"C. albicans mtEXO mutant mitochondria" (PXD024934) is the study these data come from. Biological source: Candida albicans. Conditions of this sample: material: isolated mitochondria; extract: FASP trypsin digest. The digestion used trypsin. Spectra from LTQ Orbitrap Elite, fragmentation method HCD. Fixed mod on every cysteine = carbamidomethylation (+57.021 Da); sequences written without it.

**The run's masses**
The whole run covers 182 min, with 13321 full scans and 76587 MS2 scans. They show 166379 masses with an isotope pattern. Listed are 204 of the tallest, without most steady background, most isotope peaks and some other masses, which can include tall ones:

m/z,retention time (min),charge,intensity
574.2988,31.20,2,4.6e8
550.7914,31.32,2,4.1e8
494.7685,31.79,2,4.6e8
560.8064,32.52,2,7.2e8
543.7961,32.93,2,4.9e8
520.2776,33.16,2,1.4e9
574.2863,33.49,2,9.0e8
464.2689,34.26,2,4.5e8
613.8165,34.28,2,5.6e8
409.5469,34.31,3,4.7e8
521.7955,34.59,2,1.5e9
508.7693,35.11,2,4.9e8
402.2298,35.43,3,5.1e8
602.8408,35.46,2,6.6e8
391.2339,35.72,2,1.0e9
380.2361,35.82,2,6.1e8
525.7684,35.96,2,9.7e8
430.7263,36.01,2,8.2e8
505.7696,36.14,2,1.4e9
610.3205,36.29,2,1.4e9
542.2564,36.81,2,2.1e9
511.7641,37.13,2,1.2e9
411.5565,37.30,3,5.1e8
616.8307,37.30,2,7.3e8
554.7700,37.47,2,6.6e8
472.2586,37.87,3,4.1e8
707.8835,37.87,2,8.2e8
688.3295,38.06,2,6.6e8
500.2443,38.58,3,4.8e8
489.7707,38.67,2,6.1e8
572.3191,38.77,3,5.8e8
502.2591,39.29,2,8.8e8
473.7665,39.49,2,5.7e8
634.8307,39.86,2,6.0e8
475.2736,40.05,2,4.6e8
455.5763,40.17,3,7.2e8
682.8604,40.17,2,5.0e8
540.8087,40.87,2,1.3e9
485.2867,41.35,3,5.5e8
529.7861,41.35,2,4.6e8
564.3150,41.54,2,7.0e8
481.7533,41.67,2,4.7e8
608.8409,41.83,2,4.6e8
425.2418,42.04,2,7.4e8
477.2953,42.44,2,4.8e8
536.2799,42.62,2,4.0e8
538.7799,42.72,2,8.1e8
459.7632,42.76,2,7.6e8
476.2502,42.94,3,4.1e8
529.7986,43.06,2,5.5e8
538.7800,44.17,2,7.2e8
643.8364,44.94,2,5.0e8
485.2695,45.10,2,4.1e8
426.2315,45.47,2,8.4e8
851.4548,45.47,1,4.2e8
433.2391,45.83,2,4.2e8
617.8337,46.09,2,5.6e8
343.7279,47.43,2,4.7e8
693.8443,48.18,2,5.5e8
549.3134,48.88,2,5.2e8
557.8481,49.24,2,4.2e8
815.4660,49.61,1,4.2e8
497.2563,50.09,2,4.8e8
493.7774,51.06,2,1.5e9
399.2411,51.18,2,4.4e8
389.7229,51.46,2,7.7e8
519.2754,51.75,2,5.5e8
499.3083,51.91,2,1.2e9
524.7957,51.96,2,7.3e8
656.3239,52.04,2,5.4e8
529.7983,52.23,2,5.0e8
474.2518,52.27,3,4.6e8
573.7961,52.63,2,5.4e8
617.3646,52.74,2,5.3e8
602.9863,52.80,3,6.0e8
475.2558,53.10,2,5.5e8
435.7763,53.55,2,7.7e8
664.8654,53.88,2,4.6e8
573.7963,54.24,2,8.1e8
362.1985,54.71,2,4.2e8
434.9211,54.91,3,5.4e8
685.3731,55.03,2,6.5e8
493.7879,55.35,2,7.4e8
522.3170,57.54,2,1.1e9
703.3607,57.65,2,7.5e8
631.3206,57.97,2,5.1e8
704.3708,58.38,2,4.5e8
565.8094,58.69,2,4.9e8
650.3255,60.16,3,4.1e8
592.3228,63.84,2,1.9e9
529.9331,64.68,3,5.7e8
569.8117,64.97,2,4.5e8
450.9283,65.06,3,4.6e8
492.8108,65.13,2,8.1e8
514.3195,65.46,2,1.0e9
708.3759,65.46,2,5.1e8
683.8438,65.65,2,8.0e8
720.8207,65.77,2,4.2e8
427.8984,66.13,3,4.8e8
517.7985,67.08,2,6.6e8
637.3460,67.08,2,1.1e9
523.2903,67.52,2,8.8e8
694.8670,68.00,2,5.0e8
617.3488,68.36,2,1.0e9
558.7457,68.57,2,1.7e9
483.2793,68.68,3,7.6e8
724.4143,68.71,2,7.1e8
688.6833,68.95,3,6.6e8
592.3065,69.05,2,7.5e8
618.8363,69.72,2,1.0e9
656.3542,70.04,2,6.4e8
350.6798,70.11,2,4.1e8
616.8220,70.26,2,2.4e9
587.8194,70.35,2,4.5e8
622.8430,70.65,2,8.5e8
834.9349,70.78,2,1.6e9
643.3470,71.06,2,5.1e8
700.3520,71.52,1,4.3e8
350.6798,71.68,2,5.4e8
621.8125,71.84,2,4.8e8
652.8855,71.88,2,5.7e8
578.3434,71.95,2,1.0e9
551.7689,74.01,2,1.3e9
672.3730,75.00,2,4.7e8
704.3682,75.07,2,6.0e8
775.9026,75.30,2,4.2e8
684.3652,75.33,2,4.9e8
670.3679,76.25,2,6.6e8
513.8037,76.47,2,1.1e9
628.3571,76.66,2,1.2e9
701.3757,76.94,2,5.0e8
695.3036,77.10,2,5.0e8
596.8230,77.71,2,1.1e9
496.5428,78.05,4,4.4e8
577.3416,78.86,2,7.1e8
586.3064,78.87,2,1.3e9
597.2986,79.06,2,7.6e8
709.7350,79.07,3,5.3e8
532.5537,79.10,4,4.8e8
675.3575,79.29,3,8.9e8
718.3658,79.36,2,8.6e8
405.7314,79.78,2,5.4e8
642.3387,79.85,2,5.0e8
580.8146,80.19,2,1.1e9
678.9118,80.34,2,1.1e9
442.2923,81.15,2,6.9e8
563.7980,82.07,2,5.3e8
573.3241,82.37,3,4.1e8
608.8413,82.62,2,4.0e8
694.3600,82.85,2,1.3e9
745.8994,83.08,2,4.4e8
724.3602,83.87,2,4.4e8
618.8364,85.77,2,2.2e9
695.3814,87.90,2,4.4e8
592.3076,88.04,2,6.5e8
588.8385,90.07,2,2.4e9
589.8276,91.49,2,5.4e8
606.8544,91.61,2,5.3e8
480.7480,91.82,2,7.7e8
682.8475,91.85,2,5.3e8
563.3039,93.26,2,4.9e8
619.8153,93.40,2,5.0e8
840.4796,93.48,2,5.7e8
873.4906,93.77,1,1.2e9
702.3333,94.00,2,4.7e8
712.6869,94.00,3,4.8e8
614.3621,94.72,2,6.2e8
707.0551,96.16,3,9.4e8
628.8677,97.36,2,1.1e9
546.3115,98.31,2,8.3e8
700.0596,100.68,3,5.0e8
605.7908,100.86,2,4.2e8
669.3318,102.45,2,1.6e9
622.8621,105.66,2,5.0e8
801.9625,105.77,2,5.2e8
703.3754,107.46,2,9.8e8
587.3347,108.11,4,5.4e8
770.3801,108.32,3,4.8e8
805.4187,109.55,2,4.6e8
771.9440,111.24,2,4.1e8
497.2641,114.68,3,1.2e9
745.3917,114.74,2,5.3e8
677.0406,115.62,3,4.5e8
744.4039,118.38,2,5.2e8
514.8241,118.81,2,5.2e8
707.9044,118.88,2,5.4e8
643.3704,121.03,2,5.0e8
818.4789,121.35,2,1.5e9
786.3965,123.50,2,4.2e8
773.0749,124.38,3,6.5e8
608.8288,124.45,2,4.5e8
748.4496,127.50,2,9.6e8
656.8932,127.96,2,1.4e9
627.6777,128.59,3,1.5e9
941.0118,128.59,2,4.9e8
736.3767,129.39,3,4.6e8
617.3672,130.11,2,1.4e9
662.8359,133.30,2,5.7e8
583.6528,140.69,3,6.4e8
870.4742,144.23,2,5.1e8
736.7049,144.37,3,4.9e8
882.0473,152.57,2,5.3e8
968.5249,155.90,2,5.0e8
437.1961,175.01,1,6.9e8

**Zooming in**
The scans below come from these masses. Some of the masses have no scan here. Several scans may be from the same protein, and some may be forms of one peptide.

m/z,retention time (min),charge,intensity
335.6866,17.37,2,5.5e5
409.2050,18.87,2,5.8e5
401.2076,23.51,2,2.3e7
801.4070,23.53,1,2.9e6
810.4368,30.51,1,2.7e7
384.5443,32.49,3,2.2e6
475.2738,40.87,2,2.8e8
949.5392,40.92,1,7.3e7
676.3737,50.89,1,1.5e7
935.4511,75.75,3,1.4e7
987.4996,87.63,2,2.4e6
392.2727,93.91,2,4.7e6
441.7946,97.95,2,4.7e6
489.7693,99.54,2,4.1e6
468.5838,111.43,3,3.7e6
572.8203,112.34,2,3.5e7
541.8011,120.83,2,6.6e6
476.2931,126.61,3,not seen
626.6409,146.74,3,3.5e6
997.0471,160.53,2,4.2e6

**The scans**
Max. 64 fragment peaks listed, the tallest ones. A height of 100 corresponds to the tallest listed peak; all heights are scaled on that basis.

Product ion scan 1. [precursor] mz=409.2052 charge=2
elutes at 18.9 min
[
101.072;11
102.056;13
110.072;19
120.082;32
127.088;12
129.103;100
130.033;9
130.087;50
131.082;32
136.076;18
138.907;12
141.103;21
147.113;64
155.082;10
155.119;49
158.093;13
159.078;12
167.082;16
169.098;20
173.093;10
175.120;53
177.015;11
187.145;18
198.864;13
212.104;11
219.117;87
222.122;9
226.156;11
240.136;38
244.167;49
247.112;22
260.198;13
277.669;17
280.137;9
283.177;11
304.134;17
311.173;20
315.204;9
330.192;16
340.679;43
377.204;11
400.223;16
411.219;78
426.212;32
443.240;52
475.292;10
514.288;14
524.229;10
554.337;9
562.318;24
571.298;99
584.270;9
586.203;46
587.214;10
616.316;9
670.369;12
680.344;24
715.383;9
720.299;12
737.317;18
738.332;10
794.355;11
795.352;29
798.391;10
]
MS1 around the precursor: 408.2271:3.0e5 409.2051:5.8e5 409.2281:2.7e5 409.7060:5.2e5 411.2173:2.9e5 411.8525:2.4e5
Fragment matches: y1 at 175.120, y4 at 443.240, y4^2 at 222.122, y6 at 571.298, y7 at 670.369, b2 at 247.112, b3 at 304.134, y1-NH3 at 158.093, y4-NH3 at 426.212, b3-CH4SO at 240.136, b4-CH4SO at 311.173, a2 at 219.117, precursor-CH4SO^2 at 377.204
Call: M(+15.99)VGAPGNR
Posterior probability: 99%
Close rivals: -

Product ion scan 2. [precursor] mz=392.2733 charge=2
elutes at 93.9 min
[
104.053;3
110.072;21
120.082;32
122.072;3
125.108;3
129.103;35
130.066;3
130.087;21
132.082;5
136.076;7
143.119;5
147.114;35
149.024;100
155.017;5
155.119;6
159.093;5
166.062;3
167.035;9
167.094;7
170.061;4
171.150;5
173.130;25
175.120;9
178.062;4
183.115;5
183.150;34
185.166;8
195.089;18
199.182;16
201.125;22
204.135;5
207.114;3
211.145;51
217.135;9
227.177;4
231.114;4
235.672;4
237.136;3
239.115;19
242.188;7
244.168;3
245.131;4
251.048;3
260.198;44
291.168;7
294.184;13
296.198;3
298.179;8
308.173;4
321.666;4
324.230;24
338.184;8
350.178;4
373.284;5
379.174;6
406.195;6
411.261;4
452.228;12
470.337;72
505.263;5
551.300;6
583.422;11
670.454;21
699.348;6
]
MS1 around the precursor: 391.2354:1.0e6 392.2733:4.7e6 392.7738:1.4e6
Fragment matches: y1 at 147.114, y2 at 260.198, y3 at 373.284, y4 at 470.337, y4^2 at 235.672, y5 at 583.422, y6 at 670.454, b2 at 201.125, b4 at 411.261, y1-H2O at 129.103, y1-NH3 at 130.087, y2-H2O at 242.188, b2-H2O at 183.115, b3-H2O at 296.198, a2 at 173.130, int. SIP at 298.179, int. IPI at 324.230
Call: LSIPILK
Posterior probability: 75%
Close rivals: ISLPILK, probability 10%; LSLPILK, probability 10%

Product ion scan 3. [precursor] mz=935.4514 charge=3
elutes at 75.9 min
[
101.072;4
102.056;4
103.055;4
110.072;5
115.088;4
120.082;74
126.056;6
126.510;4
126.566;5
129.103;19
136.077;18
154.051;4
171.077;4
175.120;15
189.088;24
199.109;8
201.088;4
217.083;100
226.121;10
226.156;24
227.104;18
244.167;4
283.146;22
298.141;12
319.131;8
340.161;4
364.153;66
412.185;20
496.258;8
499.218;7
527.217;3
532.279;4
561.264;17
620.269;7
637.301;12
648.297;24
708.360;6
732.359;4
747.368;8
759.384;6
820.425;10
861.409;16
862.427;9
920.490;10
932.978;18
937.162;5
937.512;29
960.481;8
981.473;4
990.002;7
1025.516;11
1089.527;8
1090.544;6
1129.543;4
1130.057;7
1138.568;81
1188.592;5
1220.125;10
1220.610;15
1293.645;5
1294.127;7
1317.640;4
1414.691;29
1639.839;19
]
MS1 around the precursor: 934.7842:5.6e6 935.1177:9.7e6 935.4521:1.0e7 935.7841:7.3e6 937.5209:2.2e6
Fragment matches: nothing assigned
Call: no reliable match
A peptide near this m/z would explain some peaks: SEFYPEANPQPKPEVEVNVSPSSDR [z=3] - y1 at 175.120, b2 at 217.083, b3 at 364.153, b4 at 527.217, y5 at 561.264, y6 at 648.297, y7 at 747.368, y8 at 861.409, y9 at 960.481, y11 at 1188.592, y15 at 1639.839

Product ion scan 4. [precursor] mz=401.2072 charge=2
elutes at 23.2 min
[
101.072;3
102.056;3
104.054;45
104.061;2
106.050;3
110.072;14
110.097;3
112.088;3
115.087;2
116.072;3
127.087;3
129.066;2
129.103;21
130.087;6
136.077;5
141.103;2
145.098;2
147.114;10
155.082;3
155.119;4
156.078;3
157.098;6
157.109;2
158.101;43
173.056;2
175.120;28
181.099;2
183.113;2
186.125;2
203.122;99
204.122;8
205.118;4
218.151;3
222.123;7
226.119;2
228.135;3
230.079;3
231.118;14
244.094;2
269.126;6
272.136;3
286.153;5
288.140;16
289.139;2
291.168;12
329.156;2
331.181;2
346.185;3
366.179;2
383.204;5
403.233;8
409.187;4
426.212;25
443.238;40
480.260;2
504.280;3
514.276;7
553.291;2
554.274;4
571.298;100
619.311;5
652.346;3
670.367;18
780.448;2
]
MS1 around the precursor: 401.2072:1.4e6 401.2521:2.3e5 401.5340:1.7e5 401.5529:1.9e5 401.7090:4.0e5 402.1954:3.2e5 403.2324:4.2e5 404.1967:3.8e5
Against scan 1, this peptide measures about 16.00 Da lighter. Shared peaks include scan 1's y1, y4, y4^2, y6 and y7. Shifted by that mass: that scan's b2 to 231.118, b3 to 288.140.
Fragment matches: y1 at 175.120, y3 at 346.185, y4 at 443.238, y4^2 at 222.123, y5 at 514.276, y6 at 571.298, y6^2 at 286.153, y7 at 670.367, b2 at 231.118, b3 at 288.140, y1-H2O at 157.109, y2-NH3 at 272.136, y3-NH3 at 329.156, y4-NH3 at 426.212, y6-NH3 at 554.274, a2 at 203.122, int. GA-CO at 101.072, int. PG-CO at 127.087, int. GA at 129.066, int. VG-CO at 129.103, int. PG at 155.082, int. VG at 157.098, int. GAP at 226.119, int. VGA at 228.135, int. PGN at 269.126, imm. M at 104.054, imm. R-NH3 at 112.088
Call: MVGAPGNR
Posterior probability: 99%
Close rivals: -

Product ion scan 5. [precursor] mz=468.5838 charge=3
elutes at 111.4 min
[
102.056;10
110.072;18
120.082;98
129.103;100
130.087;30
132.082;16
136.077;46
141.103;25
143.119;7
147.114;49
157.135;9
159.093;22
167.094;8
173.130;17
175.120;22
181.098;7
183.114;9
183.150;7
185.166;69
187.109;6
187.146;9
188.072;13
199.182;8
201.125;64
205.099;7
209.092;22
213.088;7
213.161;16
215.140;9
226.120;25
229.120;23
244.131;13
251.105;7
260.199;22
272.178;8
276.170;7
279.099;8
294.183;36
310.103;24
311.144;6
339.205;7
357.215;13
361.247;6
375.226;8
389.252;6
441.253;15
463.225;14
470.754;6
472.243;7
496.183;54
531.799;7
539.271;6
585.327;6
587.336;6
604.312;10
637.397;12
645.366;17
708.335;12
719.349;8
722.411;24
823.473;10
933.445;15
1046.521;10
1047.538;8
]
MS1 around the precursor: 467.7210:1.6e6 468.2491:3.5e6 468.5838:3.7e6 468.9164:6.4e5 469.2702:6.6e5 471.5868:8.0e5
Fragment matches: y1 at 147.114, y2 at 294.183, y3 at 441.253, y4 at 604.312, y5 at 719.349, y7 at 933.445, y8 at 1046.521, b2 at 229.120, b3 at 357.215, b5 at 585.327, y1-H2O at 129.103, y1-NH3 at 130.087, y2-H2O at 276.170, b3-H2O at 339.205, a2 at 201.125, int. DKID at 472.243, imm. F at 120.082, imm. Y at 136.077
Call: IDKIDVDYFFK picked at isotope +1
Posterior probability: 99%
Close rivals: -

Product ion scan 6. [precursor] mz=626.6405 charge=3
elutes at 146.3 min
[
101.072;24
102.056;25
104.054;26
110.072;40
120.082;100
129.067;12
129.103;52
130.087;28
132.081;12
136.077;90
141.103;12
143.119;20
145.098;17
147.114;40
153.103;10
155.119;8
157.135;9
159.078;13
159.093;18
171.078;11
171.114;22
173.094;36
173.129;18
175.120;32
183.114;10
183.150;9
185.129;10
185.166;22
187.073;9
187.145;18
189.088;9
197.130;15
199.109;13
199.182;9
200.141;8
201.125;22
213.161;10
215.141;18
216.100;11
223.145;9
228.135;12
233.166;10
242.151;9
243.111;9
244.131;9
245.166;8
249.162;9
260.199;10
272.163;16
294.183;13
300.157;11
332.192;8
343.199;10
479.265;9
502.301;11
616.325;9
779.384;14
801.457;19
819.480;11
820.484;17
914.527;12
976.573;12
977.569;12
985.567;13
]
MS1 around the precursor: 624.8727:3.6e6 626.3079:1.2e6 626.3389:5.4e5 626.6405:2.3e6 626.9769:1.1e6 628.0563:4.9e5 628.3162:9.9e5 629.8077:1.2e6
Fragment matches: y1 at 147.114, y2 at 294.183, y3^2 at 183.114, y4 at 479.265, y5 at 616.325, y6 at 779.384, b2 at 199.109, y1-H2O at 129.103, y1-NH3 at 130.087, a2 at 171.114, imm. E at 102.056, imm. M at 104.054, imm. H at 110.072, imm. F at 120.082, imm. Y at 136.077
Call: TPMEYLYTVYHNAFK picked at isotope +1
Posterior probability: 95%
Close rivals: -

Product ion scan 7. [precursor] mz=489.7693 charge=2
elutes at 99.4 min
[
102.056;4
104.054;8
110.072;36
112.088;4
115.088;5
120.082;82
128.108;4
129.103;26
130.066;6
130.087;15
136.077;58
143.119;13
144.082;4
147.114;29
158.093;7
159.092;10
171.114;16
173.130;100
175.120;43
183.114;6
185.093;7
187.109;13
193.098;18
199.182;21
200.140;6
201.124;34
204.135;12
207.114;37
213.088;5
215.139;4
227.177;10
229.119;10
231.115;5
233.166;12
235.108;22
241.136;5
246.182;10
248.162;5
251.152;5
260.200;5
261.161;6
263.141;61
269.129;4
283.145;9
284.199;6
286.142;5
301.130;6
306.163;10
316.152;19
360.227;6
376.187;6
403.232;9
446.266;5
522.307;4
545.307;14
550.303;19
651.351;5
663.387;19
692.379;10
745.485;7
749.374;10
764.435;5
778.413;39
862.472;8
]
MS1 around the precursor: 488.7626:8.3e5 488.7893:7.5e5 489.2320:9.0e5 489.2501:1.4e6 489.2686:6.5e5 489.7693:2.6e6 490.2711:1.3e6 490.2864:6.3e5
Fragment matches: y1 at 175.120, y3 at 403.232, y4 at 550.303, y5 at 663.387, y6 at 778.413, b2 at 201.124, b3 at 316.152, y1-NH3 at 158.093, b2-H2O at 183.114, a2 at 173.130, int. DLF at 376.187, imm. R-NH3 at 112.088, imm. F at 120.082
Call: SLDLFIDR
Posterior probability: 99%
Close rivals: -

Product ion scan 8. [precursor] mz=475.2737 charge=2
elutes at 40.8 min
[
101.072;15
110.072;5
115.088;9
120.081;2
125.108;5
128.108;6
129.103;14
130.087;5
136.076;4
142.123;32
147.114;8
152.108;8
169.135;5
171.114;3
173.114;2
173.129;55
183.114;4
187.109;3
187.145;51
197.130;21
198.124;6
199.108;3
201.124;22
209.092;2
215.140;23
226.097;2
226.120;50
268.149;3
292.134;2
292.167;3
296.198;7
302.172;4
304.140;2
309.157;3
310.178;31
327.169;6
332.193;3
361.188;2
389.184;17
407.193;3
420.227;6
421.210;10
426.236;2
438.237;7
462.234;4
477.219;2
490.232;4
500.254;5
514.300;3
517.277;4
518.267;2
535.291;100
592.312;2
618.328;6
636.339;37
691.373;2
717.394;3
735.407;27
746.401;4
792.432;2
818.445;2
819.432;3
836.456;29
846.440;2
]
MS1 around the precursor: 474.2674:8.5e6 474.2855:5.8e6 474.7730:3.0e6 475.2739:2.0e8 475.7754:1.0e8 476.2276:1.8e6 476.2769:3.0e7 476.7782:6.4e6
Fragment matches: y1 at 147.114, y2 at 310.178, y3 at 438.237, y4 at 535.291, y4^2 at 268.149, y5 at 636.339, y6 at 735.407, y7 at 836.456, b2 at 215.140, y1-H2O at 129.103, y1-NH3 at 130.087, y2-H2O at 292.167, y3-H2O at 420.227, y3-NH3 at 421.210, y4-H2O at 517.277, y4-NH3 at 518.267, y5-H2O at 618.328, y6-H2O at 717.394, y7-H2O at 818.445, y7-NH3 at 819.432, b2-H2O at 197.130, b3-H2O at 296.198, a2 at 187.145, int. TP-CO at 171.114, int. TV-CO at 173.129, int. TV-H2O at 183.114, int. PQ-CO at 198.124, int. TP at 199.108, int. TV at 201.124, int. PQ at 226.120, int. TVT at 302.172, int. TPQ-H2O at 309.157, int. TPQ at 327.169, int. PQY at 389.184, int. VTPQ at 426.236, int. TPQY at 490.232, imm. Q at 101.072, imm. Y at 136.076
Call: ITVTPQYK
Posterior probability: 99%
Close rivals: -

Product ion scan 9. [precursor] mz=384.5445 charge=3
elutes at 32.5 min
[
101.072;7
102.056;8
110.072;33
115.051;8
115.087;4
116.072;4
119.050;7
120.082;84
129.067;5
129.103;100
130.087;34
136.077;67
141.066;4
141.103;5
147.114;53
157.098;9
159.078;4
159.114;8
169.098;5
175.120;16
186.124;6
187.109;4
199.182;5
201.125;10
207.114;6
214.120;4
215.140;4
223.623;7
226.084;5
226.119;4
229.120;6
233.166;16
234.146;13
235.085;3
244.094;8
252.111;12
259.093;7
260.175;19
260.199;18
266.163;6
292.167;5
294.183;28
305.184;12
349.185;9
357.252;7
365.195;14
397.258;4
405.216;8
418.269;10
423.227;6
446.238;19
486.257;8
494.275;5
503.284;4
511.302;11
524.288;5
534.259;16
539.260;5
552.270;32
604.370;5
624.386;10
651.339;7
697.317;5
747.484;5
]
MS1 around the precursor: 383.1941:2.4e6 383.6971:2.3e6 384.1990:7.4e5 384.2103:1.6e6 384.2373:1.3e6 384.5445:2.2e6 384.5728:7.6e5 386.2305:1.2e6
Fragment matches: y1 at 147.114, y2 at 294.183, y3 at 423.227, y4 at 552.270, y5 at 651.339, y1-H2O at 129.103, y1-NH3 at 130.087, y3-H2O at 405.216, y4-H2O at 534.259, b5-NH3^2 at 292.167, imm. Q at 101.072, imm. E at 102.056, imm. F at 120.082
Call: KQFPVEEFK
Posterior probability: 90%
Close rivals: -

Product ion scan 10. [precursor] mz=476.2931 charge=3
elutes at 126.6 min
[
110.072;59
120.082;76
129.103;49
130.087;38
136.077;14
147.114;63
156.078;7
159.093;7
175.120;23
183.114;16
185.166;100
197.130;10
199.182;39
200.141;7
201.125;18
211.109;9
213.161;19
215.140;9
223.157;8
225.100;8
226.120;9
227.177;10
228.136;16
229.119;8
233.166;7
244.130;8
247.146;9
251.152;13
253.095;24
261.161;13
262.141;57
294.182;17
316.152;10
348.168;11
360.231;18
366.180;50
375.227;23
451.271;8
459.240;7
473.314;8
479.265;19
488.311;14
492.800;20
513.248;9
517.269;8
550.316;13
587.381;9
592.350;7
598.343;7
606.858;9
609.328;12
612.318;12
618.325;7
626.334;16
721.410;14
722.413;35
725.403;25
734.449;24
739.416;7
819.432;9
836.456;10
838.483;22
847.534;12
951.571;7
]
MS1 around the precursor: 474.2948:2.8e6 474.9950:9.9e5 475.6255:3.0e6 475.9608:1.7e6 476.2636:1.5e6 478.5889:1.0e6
Fragment matches: y1 at 147.114, y2 at 262.141, y3 at 375.227, y4 at 488.311, y5 at 587.381, y6 at 734.449, y7 at 847.534, y8^2 at 492.800, y9^2 at 550.316, y10^2 at 606.858, b2 at 213.161, b7 at 838.483, y1-H2O at 129.103, y1-NH3 at 130.087, y2-H2O at 244.130, y10-NH3^2 at 598.343, a2 at 185.166, int. II-CO at 199.182, int. ID-CO at 201.125, int. HL-CO at 223.157, int. DH-CO at 225.100, int. II at 227.177, int. ID at 229.119, int. LF-CO at 233.166, int. FV at 247.146, int. HL at 251.152, int. DH at 253.095, int. LF at 261.161, int. LFV at 360.231, int. IDH at 366.180, int. LFVI at 473.314, int. IIDH at 479.265, int. DHLF at 513.248, imm. H at 110.072, imm. F at 120.082
Call: VIIDHLFVIIDK picked at isotope +2
Posterior probability: 99%
Close rivals: -

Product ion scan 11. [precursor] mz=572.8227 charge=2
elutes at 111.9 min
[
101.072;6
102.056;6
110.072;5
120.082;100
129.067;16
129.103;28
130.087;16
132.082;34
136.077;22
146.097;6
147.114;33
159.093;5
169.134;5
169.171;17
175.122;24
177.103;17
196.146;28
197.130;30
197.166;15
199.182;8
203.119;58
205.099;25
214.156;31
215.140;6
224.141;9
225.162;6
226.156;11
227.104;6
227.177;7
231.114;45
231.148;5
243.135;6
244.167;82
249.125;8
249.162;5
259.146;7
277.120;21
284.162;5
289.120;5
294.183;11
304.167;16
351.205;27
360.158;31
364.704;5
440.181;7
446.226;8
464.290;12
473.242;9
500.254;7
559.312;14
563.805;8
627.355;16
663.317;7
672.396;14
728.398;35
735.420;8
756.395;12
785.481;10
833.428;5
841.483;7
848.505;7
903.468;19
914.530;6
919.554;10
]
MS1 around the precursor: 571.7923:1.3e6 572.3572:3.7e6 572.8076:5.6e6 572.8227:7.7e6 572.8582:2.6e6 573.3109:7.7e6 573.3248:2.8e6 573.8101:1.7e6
Fragment matches: y1 at 175.122, y6 at 728.398, y6^2 at 364.704, y7 at 841.483, b2 at 205.099, b3 at 304.167, a2 at 177.103, imm. E at 102.056, imm. F at 120.082
Call: GFVLPEIVDR
Posterior probability: 90%
Close rivals: -
Likely co-fragmented peptide: QIFEYIGFK [z=2] - y1 at 147.114, y2 at 294.183, y3 at 351.205, y4 at 464.290, y5 at 627.355, y6 at 756.395, y7 at 903.468

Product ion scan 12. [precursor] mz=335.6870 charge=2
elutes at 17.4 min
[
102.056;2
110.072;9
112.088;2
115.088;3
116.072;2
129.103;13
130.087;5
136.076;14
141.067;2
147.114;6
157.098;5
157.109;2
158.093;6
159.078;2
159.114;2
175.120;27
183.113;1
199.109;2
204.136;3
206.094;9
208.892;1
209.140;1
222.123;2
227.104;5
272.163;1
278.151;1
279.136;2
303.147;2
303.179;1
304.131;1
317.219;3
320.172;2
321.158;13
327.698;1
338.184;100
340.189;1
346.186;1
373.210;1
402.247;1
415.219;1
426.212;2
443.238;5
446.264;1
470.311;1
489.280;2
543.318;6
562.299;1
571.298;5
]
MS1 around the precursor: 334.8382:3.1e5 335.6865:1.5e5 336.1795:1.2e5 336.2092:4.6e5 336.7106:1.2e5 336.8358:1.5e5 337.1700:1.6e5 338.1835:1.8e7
Relative to scan 4, this peptide measures about 131.04 Da lighter. Shared peaks include that scan's y1, y3, y4, y4^2 and y6. Shifted by that mass: scan 4's b3 to 157.098 (b2 here).
Fragment matches: y1 at 175.120, y3 at 346.186, y4 at 443.238, y4^2 at 222.123, y6 at 571.298, b2 at 157.098, y1-H2O at 157.109, y1-NH3 at 158.093, y4-NH3 at 426.212, a2 at 129.103, imm. R-NH3 at 112.088
Call: VGAPGNR
Posterior probability: 95%
Close rivals: -

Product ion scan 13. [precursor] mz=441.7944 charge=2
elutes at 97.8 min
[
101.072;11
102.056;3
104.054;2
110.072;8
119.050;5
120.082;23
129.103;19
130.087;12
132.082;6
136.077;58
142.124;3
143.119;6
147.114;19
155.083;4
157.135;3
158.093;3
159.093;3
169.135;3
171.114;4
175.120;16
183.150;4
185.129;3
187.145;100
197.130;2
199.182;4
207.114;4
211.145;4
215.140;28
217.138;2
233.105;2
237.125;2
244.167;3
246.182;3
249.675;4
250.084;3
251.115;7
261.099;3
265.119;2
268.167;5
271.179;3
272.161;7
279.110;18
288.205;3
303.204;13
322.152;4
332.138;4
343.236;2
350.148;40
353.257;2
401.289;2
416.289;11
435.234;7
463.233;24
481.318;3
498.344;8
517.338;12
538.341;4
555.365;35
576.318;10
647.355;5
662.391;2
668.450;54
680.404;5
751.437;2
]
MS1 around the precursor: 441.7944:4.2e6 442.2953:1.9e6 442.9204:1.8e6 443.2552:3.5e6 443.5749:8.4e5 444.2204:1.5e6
Fragment matches: y1 at 175.120, y2 at 288.205, y3 at 401.289, y4 at 498.344, y4^2 at 249.675, y5 at 555.365, y6 at 668.450, b2 at 215.140, y1-NH3 at 158.093, y2-NH3 at 271.179, y4-NH3 at 481.318, y5-NH3 at 538.341, b2-H2O at 197.130, a2 at 187.145, int. LGP at 268.167
Call: TLLGPLLR
Posterior probability: 99%
Close rivals: -

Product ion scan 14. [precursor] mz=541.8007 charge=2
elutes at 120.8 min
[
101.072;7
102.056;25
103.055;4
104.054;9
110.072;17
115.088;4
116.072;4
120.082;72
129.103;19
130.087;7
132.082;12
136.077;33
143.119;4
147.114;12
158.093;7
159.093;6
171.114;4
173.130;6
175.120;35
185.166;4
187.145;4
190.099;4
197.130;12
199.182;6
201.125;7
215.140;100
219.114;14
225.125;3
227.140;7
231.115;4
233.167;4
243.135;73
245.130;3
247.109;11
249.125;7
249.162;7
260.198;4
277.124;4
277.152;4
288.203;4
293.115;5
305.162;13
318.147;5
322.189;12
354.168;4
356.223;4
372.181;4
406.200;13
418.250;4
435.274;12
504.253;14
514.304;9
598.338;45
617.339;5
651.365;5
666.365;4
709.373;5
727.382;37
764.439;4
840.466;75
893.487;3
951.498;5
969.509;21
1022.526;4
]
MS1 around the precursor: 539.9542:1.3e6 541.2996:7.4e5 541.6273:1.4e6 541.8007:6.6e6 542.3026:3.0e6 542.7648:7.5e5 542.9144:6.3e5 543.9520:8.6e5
Fragment matches: y1 at 175.120, y2 at 322.189, y3 at 435.274, y4 at 598.338, y5 at 727.382, y6 at 840.466, y7 at 969.509, b2 at 243.135, b3 at 356.223, y1-NH3 at 158.093, y2-NH3 at 305.162, y3-NH3 at 418.250, y5-H2O at 709.373, y7-H2O at 951.498, b2-H2O at 225.125, a2 at 215.140, int. EY at 293.115, int. ELE-H2O at 354.168, int. ELE at 372.181, int. LEY at 406.200, imm. E at 102.056, imm. F at 120.082, imm. Y at 136.077
Call: LELEYIFR
Posterior probability: 99%
Close rivals: -

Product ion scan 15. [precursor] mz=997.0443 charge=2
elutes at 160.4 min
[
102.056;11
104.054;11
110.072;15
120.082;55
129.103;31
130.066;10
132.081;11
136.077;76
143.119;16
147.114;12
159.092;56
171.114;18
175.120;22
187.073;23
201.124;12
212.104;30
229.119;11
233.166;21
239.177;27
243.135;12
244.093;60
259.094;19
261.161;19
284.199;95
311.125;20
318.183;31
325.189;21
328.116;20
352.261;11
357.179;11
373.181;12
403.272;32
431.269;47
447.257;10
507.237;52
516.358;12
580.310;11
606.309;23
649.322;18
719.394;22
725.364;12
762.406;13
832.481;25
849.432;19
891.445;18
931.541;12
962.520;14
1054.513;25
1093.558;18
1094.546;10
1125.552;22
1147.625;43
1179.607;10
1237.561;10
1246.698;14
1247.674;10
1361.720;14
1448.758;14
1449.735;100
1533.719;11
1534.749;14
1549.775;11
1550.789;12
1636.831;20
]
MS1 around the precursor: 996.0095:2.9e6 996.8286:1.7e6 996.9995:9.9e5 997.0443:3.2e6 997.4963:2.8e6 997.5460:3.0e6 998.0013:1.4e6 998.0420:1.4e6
Fragment matches: y1 at 147.114, y4 at 447.257, y6 at 649.322, y7 at 762.406, y8 at 891.445, y9 at 1054.513, y10 at 1125.552, y13 at 1449.735, y13^2 at 725.364, b2 at 171.114, b3 at 284.199, b4 at 431.269, y1-H2O at 129.103, a2 at 143.119, a4 at 403.272, int. LPN at 325.189, imm. E at 102.056, imm. F at 120.082, imm. Y at 136.077
Call: GLIFLPNLAYELSDSNVK
Posterior probability: 99%
Close rivals: -
Likely co-fragmented peptide: DAGLSTSDVSEVILVGGMSR [z=2] - y1 at 175.120, b2 at 187.073, b3 at 244.093, b4 at 357.179, y5 at 507.237, y6 at 606.309, y7 at 719.394, y8 at 832.481, y9 at 931.541, y11 at 1147.625, y12 at 1246.698, y13 at 1361.720, y14 at 1448.758, y16 at 1636.831

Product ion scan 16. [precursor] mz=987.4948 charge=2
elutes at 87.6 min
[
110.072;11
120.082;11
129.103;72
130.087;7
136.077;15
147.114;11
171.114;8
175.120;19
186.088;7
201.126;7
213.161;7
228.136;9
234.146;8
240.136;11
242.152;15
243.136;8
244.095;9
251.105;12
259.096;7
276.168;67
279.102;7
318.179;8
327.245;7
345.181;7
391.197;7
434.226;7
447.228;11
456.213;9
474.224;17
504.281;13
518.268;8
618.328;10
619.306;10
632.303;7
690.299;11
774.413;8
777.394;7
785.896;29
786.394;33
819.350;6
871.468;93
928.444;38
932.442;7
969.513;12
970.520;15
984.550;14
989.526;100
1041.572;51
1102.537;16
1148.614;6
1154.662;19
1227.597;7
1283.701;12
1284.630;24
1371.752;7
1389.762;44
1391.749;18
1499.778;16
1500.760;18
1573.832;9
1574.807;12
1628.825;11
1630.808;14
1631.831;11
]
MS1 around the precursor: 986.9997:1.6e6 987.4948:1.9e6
Fragment matches: y1 at 175.120, y2 at 276.168, y3 at 391.197, y4 at 504.281, y5 at 618.328, y7 at 774.413, y8 at 871.468, y9 at 984.550, y10 at 1041.572, y11 at 1154.662, y12 at 1283.701, y14 at 1499.778, y15 at 1628.825, b3 at 345.181, b4 at 474.224, b6 at 690.299, b7 at 819.350, b8 at 932.442, b10 at 1102.537, b4-H2O at 456.213
Call: SEKESEELGLPGVNLDTR picked at isotope +1
Posterior probability: 90%
Close rivals: -

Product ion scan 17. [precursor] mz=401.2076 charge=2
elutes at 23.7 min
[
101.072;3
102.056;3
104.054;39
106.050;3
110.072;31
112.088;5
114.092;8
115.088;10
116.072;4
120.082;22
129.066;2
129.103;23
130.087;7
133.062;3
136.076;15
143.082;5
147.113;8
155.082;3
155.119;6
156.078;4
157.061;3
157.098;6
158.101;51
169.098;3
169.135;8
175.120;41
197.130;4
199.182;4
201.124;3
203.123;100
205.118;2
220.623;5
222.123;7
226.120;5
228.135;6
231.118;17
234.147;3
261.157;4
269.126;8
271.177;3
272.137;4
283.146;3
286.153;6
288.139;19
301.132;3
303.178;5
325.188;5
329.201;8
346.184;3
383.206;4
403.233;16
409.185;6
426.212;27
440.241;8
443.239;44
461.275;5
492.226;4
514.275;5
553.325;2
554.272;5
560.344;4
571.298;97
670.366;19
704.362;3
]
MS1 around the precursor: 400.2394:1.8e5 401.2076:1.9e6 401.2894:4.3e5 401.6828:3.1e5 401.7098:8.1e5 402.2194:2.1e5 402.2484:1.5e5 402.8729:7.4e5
Same precursor as scan 4. Recurring here: scan 4's y1, y3, y4, y4^2, y5, y6, y6^2 and y7.
Fragment matches: y1 at 175.120, y3 at 346.184, y4 at 443.239, y4^2 at 222.123, y5 at 514.275, y6 at 571.298, y6^2 at 286.153, y7 at 670.366, b2 at 231.118, b3 at 288.139, y2-NH3 at 272.137, y4-NH3 at 426.212, y6-NH3 at 554.272, a2 at 203.123, int. GA-CO at 101.072, int. GA at 129.066, int. VG-CO at 129.103, int. PG at 155.082, int. VG at 157.098, int. AP at 169.098, int. GAP at 226.120, int. VGA at 228.135, int. PGN at 269.126, int. VGAP at 325.188, imm. M at 104.054, imm. R-NH3 at 112.088
Call: MVGAPGNR
Posterior probability: 99%
Close rivals: -

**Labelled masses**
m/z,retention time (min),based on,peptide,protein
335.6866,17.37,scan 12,VGAPGNR,Uncharacterized protein (A0A1D8PEB8)
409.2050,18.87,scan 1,M(+15.99)VGAPGNR,Uncharacterized protein (A0A1D8PEB8)
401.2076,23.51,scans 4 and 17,MVGAPGNR,Uncharacterized protein (A0A1D8PEB8)
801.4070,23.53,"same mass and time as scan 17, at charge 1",MVGAPGNR,Uncharacterized protein (A0A1D8PEB8)
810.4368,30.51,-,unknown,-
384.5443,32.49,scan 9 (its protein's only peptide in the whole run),KQFPVEEFK,DPS1-1 (rests on one peptide)
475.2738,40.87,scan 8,ITVTPQYK,Uncharacterized protein (A0A1D8PEB8)
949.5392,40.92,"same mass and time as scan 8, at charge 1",ITVTPQYK,Uncharacterized protein (A0A1D8PEB8)
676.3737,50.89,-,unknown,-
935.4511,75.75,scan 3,unknown,-
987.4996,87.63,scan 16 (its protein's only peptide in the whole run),SEKESEELGLPGVNLDTR picked at isotope +1,DPS1-1 (rests on one peptide)
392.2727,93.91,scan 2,LSIPILK (I or L uncertain),RING-type E3 ubiquitin transferase (Q5AND8)
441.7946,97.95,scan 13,TLLGPLLR,RING-type E3 ubiquitin transferase (Q5AND8)
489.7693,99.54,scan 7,SLDLFIDR,RING-type E3 ubiquitin transferase (Q5AND8)
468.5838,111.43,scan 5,IDKIDVDYFFK picked at isotope +1,RING-type E3 ubiquitin transferase (Q5AND8)
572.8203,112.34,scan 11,GFVLPEIVDR,RING-type E3 ubiquitin transferase (Q5AND8)
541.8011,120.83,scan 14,LELEYIFR,RING-type E3 ubiquitin transferase (Q5AND8)
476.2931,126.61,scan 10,VIIDHLFVIIDK picked at isotope +2,RING-type E3 ubiquitin transferase (Q5AND8)
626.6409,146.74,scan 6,TPMEYLYTVYHNAFK picked at isotope +1,RING-type E3 ubiquitin transferase (Q5AND8)
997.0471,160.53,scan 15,GLIFLPNLAYELSDSNVK,RING-type E3 ubiquitin transferase (Q5AND8)

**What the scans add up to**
- Scans 1, 4, 8, 12 and 17: 3 peptides of Uncharacterized protein (CAALFM_C108350CA, A0A1D8PEB8). These scans cover residues 12-19 and 52-59 of its 63 residues.
- Scans 2, 5, 6, 7, 10, 11, 13, 14 and 15: 9 peptides of RING-type E3 ubiquitin transferase (CAALFM_C304970CA, Q5AND8). These scans cover residues 93-100, 112-129, 154-168, 216-223, 310-317, 355-366, 431-441, 601-607 and 864-873 of its 1075 residues.
- Scans 9 and 16: 2 peptides of Aspartate--tRNA ligase, cytoplasmic (DPS1-1, Q59UF7). These scans cover residues 235-252 and 403-411 of its 578 residues.